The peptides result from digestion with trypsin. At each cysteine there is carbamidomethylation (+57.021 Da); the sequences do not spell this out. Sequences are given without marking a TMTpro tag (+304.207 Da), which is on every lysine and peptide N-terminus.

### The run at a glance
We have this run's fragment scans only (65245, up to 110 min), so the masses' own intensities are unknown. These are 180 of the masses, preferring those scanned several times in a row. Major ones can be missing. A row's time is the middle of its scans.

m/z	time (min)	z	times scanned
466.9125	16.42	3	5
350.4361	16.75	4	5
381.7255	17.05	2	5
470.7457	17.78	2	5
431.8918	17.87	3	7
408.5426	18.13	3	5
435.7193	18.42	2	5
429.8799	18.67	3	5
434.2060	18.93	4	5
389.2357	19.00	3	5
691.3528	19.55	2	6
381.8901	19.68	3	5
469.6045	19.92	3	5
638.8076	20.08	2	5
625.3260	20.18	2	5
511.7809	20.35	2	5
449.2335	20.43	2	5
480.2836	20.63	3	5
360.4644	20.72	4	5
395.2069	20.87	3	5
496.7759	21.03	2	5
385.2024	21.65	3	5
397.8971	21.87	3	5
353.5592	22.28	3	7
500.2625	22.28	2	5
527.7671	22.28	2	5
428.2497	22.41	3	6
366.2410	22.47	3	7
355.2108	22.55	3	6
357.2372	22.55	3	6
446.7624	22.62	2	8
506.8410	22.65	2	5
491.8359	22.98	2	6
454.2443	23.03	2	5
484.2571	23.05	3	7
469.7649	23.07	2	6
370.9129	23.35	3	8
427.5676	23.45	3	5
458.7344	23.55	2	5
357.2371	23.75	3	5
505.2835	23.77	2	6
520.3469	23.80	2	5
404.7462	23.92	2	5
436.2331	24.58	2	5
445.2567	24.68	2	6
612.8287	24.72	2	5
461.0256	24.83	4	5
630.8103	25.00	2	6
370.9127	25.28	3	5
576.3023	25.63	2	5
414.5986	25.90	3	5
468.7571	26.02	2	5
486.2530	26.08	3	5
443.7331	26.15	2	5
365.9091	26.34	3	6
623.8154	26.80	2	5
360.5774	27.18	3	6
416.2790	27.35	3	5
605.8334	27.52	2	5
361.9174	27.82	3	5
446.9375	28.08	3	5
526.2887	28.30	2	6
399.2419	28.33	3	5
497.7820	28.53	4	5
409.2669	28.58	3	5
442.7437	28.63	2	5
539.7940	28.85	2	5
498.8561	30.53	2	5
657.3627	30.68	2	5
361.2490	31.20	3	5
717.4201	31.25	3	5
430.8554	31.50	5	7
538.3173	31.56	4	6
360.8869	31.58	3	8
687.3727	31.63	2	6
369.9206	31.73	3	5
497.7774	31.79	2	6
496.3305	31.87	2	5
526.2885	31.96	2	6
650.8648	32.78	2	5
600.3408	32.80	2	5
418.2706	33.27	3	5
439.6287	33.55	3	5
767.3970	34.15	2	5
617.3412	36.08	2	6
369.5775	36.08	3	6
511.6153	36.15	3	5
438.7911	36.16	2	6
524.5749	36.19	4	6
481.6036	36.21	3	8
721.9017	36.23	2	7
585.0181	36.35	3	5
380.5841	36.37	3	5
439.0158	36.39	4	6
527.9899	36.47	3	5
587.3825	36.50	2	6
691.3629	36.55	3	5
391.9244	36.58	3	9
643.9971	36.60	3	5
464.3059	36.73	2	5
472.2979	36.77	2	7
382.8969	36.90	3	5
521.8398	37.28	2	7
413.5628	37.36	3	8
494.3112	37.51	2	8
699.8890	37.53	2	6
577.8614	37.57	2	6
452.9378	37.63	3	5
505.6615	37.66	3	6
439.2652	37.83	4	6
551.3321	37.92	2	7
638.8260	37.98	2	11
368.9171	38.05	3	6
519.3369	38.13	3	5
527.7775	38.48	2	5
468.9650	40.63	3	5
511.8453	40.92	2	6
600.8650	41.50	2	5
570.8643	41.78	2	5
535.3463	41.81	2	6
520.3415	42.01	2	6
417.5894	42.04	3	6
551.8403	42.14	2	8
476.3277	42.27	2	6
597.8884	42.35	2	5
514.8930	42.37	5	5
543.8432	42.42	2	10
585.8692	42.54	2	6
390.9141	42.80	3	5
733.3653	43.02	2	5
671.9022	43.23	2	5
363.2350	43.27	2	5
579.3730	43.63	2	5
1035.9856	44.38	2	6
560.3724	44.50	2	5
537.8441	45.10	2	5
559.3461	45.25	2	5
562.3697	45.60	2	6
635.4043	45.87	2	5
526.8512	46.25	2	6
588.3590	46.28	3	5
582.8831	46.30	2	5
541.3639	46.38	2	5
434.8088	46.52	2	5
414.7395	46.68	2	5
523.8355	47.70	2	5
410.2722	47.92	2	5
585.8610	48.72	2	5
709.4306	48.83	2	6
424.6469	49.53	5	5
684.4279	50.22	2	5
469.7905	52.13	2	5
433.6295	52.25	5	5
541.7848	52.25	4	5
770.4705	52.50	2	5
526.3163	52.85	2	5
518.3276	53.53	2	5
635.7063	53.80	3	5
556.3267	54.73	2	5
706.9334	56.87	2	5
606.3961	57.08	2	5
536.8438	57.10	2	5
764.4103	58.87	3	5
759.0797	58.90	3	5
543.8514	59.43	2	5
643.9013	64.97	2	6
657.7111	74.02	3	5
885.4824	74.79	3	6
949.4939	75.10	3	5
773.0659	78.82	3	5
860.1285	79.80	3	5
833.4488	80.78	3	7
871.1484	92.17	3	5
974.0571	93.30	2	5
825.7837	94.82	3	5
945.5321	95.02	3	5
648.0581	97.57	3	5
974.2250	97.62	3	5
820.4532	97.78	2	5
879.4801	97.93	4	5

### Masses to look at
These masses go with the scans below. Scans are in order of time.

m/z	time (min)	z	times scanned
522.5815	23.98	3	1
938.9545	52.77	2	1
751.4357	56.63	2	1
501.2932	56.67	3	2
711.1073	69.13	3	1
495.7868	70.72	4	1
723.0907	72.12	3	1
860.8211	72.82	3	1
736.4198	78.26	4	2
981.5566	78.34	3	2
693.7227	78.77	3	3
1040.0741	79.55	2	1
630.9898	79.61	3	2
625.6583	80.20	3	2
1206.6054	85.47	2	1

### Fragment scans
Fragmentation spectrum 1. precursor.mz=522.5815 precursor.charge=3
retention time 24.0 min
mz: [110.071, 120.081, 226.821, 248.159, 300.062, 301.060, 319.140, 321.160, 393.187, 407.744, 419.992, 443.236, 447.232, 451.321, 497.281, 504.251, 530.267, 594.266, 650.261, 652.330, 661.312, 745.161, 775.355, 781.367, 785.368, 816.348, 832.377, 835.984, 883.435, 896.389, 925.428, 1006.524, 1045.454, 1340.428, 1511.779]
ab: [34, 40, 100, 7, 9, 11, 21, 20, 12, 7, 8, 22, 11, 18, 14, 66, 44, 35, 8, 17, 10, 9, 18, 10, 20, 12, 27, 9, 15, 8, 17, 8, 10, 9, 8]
Matches:
1. TDMESGHGGASGR (0.99)
Marked peaks:
447.232	y5
504.251	y6
321.160	y7(2+)
785.368	y9
393.187	y9(2+)
1045.454	y11
652.330	b3
781.367	b4
925.428	b6
110.071	imm(H)

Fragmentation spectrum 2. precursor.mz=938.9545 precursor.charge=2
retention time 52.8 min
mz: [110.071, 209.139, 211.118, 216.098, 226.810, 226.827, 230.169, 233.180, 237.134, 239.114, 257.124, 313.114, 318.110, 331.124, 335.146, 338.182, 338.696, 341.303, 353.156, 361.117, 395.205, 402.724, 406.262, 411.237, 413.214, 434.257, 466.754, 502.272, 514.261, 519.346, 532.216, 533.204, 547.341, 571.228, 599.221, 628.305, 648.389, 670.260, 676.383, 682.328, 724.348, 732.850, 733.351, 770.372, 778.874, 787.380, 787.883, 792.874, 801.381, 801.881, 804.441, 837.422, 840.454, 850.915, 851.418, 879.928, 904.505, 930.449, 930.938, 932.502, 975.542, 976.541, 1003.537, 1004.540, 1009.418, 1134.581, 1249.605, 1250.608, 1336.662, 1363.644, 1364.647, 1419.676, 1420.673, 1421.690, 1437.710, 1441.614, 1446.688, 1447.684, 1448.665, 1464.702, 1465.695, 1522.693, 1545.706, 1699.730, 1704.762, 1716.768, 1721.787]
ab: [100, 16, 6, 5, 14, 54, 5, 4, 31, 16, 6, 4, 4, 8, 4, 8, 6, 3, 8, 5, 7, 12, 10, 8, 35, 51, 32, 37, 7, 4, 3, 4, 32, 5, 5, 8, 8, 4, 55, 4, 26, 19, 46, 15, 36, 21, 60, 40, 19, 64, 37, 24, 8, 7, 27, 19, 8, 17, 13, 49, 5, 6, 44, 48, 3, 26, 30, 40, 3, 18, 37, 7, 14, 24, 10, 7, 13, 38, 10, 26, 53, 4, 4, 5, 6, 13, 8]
Matches:
1. ELEQQAMDNTHVGT (0.99)
Marked peaks:
413.214	y4
514.261	y5
628.305	y6
434.257	b1
547.341	b2
676.383	b3
804.441	b4
932.502	b5
1003.537	b6
1134.581	b7
1249.605	b8
1363.644	b9
1464.702	b10
801.381	b11(2+)
850.915	b12(2+)
395.205	y4-H2O
1446.688	b10-H2O
792.874	b11-NH3(2+)
406.262	a1
519.346	a2
648.389	a3
904.505	a5
975.542	a6
930.449	precursor-NH3(2+)
209.139	int. HV-CO
211.118	int. TH-CO
216.098	int. NT
237.134	int. HV
239.114	int. TH
257.124	int. QQ
313.114	int. DNT-H2O
318.110	int. AMD
331.124	int. DNT
335.146	int. NTH-H2O
338.182	int. THV
353.156	int. NTH
361.117	int. MDN
110.071	imm(H)
1004.540	b6 iso1
1250.608	b8 iso1

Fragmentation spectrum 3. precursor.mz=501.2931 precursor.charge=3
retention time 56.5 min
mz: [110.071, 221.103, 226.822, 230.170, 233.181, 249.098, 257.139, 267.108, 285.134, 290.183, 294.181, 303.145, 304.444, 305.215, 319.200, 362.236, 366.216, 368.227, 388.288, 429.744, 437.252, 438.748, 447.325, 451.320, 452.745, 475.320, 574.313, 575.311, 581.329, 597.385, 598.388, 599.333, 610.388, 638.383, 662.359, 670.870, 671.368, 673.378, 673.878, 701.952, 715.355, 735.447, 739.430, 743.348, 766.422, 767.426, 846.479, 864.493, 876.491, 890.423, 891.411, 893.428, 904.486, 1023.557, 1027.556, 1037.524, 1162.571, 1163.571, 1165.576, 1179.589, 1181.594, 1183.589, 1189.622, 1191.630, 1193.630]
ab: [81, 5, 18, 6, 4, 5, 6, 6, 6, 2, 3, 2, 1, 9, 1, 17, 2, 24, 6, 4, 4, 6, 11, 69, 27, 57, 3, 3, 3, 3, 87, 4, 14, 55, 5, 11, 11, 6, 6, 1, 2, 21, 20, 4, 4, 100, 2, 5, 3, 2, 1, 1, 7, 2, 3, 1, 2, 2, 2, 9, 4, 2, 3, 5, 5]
Matches:
1. GLYEHFK (0.99)
Marked peaks:
451.320	y1
598.388	y2
735.447	y3
368.227	y3(2+)
864.493	y4
1027.556	y5
362.236	b1
475.320	b2
638.383	b3
767.426	b4
904.486	b5
452.745	b5(2+)
846.479	y4-H2O
447.325	a2
610.388	a3
739.430	a4
876.491	a5
249.098	int. EH-H2O
257.139	int. HF-CO
267.108	int. EH
285.134	int. HF
110.071	imm(H)
305.215	cleaved tag

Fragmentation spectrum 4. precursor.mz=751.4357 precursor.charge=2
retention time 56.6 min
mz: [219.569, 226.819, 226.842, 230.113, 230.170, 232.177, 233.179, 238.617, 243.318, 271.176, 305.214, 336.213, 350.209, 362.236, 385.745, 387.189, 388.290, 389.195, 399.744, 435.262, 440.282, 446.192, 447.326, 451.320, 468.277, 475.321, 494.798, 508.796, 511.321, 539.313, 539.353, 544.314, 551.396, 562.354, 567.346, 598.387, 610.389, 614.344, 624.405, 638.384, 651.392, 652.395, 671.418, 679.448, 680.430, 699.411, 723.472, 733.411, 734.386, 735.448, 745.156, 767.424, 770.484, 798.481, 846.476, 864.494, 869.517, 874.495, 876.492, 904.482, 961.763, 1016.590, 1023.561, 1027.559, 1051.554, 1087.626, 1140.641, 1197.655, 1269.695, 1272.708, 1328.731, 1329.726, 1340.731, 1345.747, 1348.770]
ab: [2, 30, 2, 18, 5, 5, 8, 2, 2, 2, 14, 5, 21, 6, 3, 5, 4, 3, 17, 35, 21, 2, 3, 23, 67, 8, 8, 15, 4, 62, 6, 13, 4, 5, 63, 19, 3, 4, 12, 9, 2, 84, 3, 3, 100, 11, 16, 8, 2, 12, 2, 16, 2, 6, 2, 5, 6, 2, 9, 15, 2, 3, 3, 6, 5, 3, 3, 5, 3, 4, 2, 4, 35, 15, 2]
The same neutral mass as scan 3, at another charge and at about the same time. Recurring here: that scan's b3, b4, b5, y1, y2, y3, y4 and y5.
Matches:
1. GLYEHFK (0.90)
Marked peaks:
451.320	y1
598.387	y2
735.448	y3
864.494	y4
1027.559	y5
1140.641	y6
362.236	b1
475.321	b2
638.384	b3
767.424	b4
904.482	b5
1051.554	b6
846.476	y4-H2O
447.326	a2
610.389	a3
876.492	a5
1023.561	a6
305.214	cleaved tag

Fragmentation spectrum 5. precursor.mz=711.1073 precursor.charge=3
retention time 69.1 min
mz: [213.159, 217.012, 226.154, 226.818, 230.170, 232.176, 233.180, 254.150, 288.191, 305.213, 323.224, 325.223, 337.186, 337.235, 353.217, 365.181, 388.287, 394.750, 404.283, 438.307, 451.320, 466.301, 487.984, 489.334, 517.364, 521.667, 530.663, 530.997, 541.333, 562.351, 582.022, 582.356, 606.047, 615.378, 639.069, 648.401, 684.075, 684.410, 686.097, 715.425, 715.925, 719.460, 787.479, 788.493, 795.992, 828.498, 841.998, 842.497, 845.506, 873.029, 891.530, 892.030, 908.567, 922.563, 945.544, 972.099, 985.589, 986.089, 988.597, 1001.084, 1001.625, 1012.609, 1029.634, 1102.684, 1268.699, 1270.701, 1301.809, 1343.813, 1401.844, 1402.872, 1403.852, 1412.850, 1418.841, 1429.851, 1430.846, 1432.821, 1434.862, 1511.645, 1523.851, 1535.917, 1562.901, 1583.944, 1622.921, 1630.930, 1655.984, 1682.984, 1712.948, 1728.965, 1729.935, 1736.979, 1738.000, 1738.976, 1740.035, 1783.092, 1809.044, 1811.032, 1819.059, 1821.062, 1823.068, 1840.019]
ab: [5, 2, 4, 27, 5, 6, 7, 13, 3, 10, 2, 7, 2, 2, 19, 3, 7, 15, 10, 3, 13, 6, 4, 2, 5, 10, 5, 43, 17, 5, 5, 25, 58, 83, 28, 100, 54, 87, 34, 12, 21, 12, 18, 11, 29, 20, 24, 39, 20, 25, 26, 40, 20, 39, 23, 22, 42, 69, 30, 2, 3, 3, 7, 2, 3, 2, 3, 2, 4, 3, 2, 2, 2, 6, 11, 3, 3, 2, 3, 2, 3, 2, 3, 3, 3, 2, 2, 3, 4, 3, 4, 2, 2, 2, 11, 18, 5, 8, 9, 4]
Matches:
1. VLRDQLKEPGVVIG (0.90)
Marked peaks:
288.191	y3
541.333	y6
1102.684	y8
1343.813	y10
404.283	b1
517.364	b2
337.235	b3(2+)
788.493	b4
394.750	b4(2+)
1029.634	b6
795.992	b8(2+)
873.029	b10(2+)
922.563	b11(2+)
972.099	b12(2+)
1012.609	b6-NH3
787.479	b8-NH3(2+)
305.213	cleaved tag

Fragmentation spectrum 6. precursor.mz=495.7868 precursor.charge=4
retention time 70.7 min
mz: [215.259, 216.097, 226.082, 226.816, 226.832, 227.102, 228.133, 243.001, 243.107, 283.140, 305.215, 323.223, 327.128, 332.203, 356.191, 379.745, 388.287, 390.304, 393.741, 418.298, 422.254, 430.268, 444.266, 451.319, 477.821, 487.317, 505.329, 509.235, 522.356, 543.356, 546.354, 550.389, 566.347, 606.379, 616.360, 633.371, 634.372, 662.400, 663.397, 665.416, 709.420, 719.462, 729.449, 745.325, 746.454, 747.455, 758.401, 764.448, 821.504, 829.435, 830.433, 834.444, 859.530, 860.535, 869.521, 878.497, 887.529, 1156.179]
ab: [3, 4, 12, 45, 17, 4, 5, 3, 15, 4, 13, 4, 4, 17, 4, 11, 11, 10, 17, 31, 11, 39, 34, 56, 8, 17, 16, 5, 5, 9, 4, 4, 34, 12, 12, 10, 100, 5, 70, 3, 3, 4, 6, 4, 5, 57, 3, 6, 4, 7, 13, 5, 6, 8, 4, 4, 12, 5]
Matches:
1. ISEILNQNTPDK (0.99)
Marked peaks:
451.319	y1
566.347	y2
663.397	y3
332.203	y3(2+)
764.448	y4
878.497	y5
418.298	b1
505.329	b2
634.372	b3
747.455	b4
860.535	b5
487.317	b2-H2O
616.360	b3-H2O
729.449	b4-H2O
390.304	a1
606.379	a3
719.462	a4
216.097	int. NT
228.133	int. LN
243.107	int. NQ
356.191	int. LNQ
305.215	cleaved tag

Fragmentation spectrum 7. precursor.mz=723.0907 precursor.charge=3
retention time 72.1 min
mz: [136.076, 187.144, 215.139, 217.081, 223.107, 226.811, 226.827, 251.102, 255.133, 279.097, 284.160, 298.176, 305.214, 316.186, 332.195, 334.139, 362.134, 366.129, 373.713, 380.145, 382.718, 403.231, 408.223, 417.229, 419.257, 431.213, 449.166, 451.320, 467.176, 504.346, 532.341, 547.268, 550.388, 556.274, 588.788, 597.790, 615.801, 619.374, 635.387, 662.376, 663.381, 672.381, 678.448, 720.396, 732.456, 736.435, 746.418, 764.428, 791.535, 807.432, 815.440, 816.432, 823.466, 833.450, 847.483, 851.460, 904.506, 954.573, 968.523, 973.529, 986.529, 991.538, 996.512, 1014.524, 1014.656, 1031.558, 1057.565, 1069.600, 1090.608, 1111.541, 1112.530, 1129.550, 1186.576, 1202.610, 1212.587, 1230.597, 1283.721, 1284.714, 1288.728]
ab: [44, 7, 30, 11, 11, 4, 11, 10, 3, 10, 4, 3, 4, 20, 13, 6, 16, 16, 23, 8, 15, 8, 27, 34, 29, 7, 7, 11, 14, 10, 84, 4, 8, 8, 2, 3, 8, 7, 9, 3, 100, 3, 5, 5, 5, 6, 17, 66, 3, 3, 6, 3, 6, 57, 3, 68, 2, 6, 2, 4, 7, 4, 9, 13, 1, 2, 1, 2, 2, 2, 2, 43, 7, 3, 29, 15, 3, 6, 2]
Matches:
1. NSLIDGSVTGQLQVK (0.85)
Marked peaks:
451.320	y1
550.388	y2
678.448	y3
791.535	y4
419.257	b1
619.374	b3
732.456	b4
847.483	b5
904.506	b6
991.538	b7
1090.608	b8
973.529	b7-H2O
305.214	cleaved tag

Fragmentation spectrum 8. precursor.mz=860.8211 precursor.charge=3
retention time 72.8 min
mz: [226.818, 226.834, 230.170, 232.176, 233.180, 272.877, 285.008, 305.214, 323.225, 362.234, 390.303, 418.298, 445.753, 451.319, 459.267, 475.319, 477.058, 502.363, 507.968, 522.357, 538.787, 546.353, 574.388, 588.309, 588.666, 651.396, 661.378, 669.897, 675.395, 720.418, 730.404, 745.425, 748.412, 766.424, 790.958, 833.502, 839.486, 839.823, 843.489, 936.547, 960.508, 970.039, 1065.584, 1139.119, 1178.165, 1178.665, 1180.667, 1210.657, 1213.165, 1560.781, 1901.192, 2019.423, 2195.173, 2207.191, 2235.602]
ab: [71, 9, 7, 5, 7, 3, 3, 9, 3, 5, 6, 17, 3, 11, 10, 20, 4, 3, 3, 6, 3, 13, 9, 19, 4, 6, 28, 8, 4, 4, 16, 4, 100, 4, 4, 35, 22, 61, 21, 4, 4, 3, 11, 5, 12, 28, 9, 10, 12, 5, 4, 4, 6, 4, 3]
Matches:
1. IGVSFQELGM(ox)KDEAK (0.99)
Marked peaks:
451.319	y1
522.357	y2
651.396	y3
766.424	y4
960.508	y11(2+)
418.298	b1
475.319	b2
574.388	b3
936.547	b6
1065.584	b7
1178.665	b8
748.412	y4-H2O
390.303	a1
839.486	precursor-CH4SO(3+)
305.214	cleaved tag
839.823	precursor-CH4SO(3+) iso1

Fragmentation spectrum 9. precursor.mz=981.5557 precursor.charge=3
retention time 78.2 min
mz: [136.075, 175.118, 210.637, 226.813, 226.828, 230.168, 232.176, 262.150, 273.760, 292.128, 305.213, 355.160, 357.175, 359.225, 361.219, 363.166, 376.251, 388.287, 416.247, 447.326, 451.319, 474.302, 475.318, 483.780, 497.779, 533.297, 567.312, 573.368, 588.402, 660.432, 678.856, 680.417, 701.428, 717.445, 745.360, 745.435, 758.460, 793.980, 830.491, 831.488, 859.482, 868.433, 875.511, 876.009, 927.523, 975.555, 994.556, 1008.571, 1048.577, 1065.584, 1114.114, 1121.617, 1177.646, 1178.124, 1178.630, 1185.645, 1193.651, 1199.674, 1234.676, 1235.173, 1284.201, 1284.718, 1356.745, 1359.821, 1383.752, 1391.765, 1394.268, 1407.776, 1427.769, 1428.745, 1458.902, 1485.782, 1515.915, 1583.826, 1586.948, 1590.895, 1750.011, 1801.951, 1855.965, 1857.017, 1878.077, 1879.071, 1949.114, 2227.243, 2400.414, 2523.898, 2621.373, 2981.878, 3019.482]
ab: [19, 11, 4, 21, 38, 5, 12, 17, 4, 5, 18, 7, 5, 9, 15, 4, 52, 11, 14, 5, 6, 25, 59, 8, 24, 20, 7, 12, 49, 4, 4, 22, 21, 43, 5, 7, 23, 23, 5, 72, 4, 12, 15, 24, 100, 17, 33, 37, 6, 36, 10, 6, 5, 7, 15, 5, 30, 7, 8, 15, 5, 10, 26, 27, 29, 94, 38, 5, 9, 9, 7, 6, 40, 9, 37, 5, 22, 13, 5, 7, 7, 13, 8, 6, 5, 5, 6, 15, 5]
Matches:
1. AVIENYAQYAGVKPEQVLVSR (0.99)
Marked peaks:
175.118	y1
262.150	y2
361.219	y3
474.302	y4
573.368	y5
701.428	y6
927.523	y8
1359.821	y9
680.417	y9(2+)
1458.902	y10
1515.915	y11
758.460	y11(2+)
1586.948	y12
793.980	y12(2+)
1750.011	y13
875.511	y13(2+)
1878.077	y14
1949.114	y15
1178.124	y18(2+)
1234.676	y19(2+)
1284.201	y20(2+)
376.251	b1
475.318	b2
588.402	b3
717.445	b4
831.488	b5
994.556	b6
1065.584	b7
1193.651	b8
1583.826	b12
1008.571	b13(2+)
1121.617	b15(2+)
1185.645	b16(2+)
1235.173	b17(2+)
447.326	a2
975.555	precursor-H2O(3+)
292.128	int. QY
355.160	int. PEQ
357.175	int. IEN
363.166	int. YAQ
567.312	int. PEQVL
660.432	int. AGVK
136.075	imm(Y)
305.213	cleaved tag
876.009	y13(2+) iso1
1178.630	y18(2+) iso1
1879.071	y14 iso1

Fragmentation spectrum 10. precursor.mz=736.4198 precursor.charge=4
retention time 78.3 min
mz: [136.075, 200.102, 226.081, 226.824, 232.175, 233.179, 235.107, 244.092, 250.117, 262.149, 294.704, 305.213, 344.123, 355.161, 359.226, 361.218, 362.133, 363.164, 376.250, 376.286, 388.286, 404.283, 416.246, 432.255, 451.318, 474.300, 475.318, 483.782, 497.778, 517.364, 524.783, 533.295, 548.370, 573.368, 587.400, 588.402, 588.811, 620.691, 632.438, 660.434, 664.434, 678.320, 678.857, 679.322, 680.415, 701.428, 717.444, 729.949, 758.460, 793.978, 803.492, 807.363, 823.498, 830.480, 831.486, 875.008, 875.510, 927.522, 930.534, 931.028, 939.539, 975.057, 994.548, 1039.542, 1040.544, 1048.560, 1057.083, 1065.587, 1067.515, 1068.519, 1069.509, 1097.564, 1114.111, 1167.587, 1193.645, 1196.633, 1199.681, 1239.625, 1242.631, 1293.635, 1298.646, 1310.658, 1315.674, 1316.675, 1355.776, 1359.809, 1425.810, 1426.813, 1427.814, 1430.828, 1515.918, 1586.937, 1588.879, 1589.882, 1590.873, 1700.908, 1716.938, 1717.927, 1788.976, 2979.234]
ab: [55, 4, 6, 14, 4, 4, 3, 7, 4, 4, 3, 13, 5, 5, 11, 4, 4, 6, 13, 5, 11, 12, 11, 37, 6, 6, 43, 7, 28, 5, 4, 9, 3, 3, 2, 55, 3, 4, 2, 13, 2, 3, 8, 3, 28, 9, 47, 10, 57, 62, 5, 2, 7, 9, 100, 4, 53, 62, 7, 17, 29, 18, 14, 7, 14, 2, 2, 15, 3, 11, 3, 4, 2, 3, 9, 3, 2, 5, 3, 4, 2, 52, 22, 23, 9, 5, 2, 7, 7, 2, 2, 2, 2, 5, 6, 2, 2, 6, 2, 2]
The same neutral mass as scan 9, in a different charge state and at about the same time. The peaks in common include that scan's y6, y8, y9(2+), y11, y11(2+), y12, y12(2+) and y13(2+).
Matches:
1. AVIENYAQYAGVKPEQVLVSR (0.99)
Marked peaks:
262.149	y2
361.218	y3
474.300	y4
573.368	y5
701.428	y6
927.522	y8
680.415	y9(2+)
729.949	y10(2+)
1515.918	y11
758.460	y11(2+)
1586.937	y12
793.978	y12(2+)
875.510	y13(2+)
939.539	y14(2+)
975.057	y15(2+)
376.250	b1
475.318	b2
588.402	b3
717.444	b4
831.486	b5
994.548	b6
1065.587	b7
1193.645	b8
930.534	y14-H2O(2+)
931.028	y14-NH3(2+)
1048.560	b7-NH3
803.492	a5
200.102	int. AQ
226.081	int. EN-H2O
235.107	int. YA
244.092	int. EN
355.161	int. PEQ
363.164	int. YAQ
660.434	int. AGVK
136.075	imm(Y)
305.213	cleaved tag

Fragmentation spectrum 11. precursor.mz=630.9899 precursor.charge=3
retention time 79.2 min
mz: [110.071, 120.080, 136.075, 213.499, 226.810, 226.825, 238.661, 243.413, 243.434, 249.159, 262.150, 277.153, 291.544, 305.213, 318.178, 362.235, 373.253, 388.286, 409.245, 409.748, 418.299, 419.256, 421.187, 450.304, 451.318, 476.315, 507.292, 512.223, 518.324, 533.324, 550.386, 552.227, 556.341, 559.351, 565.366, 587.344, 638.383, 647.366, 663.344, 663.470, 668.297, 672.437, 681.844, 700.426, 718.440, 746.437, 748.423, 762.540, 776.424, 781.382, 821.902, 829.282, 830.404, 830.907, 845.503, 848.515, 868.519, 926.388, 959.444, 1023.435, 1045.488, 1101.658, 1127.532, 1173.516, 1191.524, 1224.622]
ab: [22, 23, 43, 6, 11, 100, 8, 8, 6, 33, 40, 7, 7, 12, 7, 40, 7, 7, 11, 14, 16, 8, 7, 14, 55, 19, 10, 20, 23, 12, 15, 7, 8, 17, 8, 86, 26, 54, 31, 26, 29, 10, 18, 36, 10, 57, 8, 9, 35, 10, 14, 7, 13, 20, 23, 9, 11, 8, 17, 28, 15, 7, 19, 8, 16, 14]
Matches:
1. GPQLPAPNM(ox)LMMDR (0.85)
2. GPQLPAPNMLM(ox)MDR (0.10)
Marked peaks (top candidate):
421.187	y3
552.227	y4
926.388	y7
1023.435	y8
512.223	y8(2+)
1191.524	y10
362.235	b1
587.344	b3
700.426	b4
868.519	b6
959.444	y8-CH4SO
1127.532	y10-CH4SO
1173.516	y10-H2O
559.351	a3
672.437	a4
507.292	int. PQLPA
305.213	cleaved tag

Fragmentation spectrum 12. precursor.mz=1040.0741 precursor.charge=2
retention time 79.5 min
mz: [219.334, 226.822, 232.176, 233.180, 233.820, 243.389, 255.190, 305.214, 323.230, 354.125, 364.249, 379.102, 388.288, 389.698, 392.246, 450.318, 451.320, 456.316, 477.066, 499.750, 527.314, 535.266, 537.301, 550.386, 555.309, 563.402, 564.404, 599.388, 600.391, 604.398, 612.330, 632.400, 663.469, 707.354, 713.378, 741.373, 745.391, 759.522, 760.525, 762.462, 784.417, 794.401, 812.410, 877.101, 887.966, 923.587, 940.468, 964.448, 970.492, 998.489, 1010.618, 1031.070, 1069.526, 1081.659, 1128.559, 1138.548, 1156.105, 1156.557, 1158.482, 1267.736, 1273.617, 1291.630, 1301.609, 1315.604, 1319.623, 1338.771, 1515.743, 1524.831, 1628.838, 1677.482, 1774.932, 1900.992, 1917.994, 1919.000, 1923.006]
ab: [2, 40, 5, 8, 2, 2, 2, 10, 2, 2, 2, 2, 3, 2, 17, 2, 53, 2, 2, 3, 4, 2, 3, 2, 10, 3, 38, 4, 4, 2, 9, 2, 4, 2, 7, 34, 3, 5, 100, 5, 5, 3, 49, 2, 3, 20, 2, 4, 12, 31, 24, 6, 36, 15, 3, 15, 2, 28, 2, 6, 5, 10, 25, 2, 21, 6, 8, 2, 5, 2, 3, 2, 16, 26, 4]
Matches:
1. SYGEAWASYPVLK (0.99)
Marked peaks:
451.320	y1
564.404	y2
663.469	y3
760.525	y4
923.587	y5
1010.618	y6
1081.659	y7
1267.736	y8
1338.771	y9
1524.831	y11
392.246	b1
555.309	b2
612.330	b3
741.373	b4
812.410	b5
998.489	b6
1069.526	b7
1156.557	b8
1319.623	b9
1515.743	b11
1628.838	b12
537.301	b2-H2O
794.401	b5-H2O
1138.548	b8-H2O
1301.609	b9-H2O
364.249	a1
527.314	a2
713.378	a4
784.417	a5
970.492	a6
1128.559	a8
1291.630	a9
1031.070	precursor-H2O(2+)
305.214	cleaved tag

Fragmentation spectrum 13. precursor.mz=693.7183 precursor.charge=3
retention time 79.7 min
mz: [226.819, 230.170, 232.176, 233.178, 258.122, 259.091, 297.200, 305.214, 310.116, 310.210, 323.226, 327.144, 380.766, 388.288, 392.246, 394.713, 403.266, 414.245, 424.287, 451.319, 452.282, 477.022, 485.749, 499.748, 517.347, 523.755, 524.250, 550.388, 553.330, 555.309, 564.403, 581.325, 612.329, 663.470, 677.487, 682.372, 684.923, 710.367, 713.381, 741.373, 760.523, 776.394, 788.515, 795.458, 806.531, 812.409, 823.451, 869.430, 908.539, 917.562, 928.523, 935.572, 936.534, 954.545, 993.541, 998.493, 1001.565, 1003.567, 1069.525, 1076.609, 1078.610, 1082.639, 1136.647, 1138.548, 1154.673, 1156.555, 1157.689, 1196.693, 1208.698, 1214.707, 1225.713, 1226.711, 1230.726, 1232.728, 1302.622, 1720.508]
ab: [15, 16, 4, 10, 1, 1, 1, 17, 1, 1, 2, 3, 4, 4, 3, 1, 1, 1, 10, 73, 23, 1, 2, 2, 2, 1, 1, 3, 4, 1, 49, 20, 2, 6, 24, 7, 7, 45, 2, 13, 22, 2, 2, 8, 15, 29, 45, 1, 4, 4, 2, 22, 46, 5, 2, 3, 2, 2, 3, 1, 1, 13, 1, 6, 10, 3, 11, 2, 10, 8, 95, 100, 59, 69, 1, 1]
Same neutral mass as scan 12, at another charge and at about the same time. Recurring here: that scan's b5, b6, b7, b8, y1, y2, y3 and y4.
Matches:
1. SYGEAWASYPVLK (0.99)
Marked peaks:
451.319	y1
564.403	y2
663.470	y3
760.523	y4
380.766	y4(2+)
392.246	b1
555.309	b2
612.329	b3
741.373	b4
812.409	b5
998.493	b6
1069.525	b7
1156.555	b8
1138.548	b8-H2O
713.381	a4
310.210	int. PVL
305.214	cleaved tag

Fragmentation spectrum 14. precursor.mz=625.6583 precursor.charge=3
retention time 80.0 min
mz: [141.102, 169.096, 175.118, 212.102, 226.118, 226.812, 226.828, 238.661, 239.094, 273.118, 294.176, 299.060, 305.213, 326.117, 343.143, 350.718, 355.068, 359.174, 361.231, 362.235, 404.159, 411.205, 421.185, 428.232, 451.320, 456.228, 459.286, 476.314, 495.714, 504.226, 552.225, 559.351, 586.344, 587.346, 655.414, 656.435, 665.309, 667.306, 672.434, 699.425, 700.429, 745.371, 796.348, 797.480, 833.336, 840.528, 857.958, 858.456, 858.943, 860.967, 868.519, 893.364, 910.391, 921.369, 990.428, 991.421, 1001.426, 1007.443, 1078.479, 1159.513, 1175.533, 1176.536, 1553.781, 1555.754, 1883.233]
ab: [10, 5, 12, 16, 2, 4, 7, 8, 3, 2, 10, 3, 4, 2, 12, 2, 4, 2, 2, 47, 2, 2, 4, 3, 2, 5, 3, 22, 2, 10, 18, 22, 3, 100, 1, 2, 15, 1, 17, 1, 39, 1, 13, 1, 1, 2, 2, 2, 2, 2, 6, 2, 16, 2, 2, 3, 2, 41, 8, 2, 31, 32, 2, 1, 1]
Against scan 11, the neutral mass is about 15.99 Da lighter. Shared peaks include that scan's b1, b3, b4, b6, y3 and y4. Moved by the same mass, divided by the ion's charge: that scan's y7 to 910.391, y8 to 1007.443, y8(2+) to 504.226, y10 to 1175.533.
Matches:
1. GPQLPAPNMLMMDR (0.99)
Marked peaks:
175.118	y1
421.185	y3
552.225	y4
665.309	y5
796.348	y6
910.391	y7
1007.443	y8
504.226	y8(2+)
1078.479	y9
1175.533	y10
362.235	b1
459.286	b2
587.346	b3
700.429	b4
797.480	b5
868.519	b6
273.118	y2-NH3
404.159	y3-NH3
893.364	y7-NH3
495.714	y8-NH3(2+)
559.351	a3
672.434	a4
840.528	a6
141.102	int. PA-CO
169.096	int. PA
212.102	int. PN
226.118	int. PQ
343.143	int. PNM
359.174	int. NML
456.228	int. PNML
305.213	cleaved tag
1176.536	y10 iso1

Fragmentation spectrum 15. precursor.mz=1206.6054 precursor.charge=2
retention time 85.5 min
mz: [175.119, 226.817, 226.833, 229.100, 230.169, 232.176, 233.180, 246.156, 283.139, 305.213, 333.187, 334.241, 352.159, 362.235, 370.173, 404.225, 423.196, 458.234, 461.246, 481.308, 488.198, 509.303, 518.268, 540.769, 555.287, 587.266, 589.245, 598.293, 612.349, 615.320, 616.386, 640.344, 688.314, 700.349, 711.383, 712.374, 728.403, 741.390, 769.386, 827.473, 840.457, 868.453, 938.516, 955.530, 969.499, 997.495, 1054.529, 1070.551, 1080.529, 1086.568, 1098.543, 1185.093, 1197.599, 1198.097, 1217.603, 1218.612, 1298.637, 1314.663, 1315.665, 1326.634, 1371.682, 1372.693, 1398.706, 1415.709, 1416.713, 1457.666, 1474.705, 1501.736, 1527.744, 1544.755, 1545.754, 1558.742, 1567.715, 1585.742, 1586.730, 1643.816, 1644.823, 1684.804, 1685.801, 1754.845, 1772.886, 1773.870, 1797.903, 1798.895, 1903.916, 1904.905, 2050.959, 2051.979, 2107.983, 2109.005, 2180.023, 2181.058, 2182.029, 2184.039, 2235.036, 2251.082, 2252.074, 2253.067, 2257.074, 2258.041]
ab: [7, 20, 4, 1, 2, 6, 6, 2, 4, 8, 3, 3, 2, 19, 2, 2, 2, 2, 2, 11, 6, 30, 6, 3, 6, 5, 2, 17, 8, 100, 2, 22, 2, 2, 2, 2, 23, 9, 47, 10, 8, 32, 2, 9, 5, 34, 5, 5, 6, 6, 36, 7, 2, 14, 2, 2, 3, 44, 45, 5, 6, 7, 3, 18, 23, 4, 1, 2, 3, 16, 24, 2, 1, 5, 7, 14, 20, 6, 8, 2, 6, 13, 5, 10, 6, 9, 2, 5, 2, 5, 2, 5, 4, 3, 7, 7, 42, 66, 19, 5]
Matches:
1. GFMEVETPMMQVIPGGASAR (0.99)
Marked peaks:
175.119	y1
246.156	y2
333.187	y3
404.225	y4
461.246	y5
518.268	y6
615.320	y7
728.403	y8
827.473	y9
955.530	y10
1086.568	y11
1217.603	y12
1314.663	y13
1415.709	y14
1544.755	y15
1643.816	y16
1903.916	y18
2050.959	y19
362.235	b1
509.303	b2
640.344	b3
769.386	b4
868.453	b5
997.495	b6
1098.543	b7
1326.634	b9
1457.666	b10
1585.742	b11
1684.804	b12
1797.903	b13
598.293	y7-NH3
711.383	y8-NH3
1754.845	y17-H2O
1080.529	b7-H2O
1567.715	b11-H2O
334.241	a1
481.308	a2
612.349	a3
741.390	a4
840.457	a5
969.499	a6
1070.551	a7
1298.637	a9
1197.599	precursor-H2O(2+)
1198.097	precursor-NH3(2+)
229.100	int. PM
283.139	int. PGGA
370.173	int. PGGAS
488.198	int. PMMQ
587.266	int. PMMQV
700.349	int. PMMQVI
305.213	cleaved tag
1218.612	y12 iso1
1315.665	y13 iso1
1416.713	y14 iso1
1545.754	y15 iso1
1644.823	y16 iso1
1685.801	b12 iso1
1798.895	b13 iso1
1904.905	y18 iso1
2051.979	y19 iso1

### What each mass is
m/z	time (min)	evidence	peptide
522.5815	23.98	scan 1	TDMESGHGGASGR
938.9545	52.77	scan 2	ELEQQAMDNTHVGT
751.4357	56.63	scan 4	GLYEHFK
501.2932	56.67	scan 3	GLYEHFK
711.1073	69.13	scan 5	VLRDQLKEPGVVIG
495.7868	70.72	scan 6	ISEILNQNTPDK
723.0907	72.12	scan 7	NSLIDGSVTGQLQVK
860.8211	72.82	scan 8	IGVSFQELGM(ox)KDEAK
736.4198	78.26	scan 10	AVIENYAQYAGVKPEQVLVSR
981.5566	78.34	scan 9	AVIENYAQYAGVKPEQVLVSR
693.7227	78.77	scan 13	SYGEAWASYPVLK
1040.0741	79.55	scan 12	SYGEAWASYPVLK
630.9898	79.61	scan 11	GPQLPAPNM(ox)LMMDR (site uncertain)
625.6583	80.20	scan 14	GPQLPAPNMLMMDR
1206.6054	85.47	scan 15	GFMEVETPMMQVIPGGASAR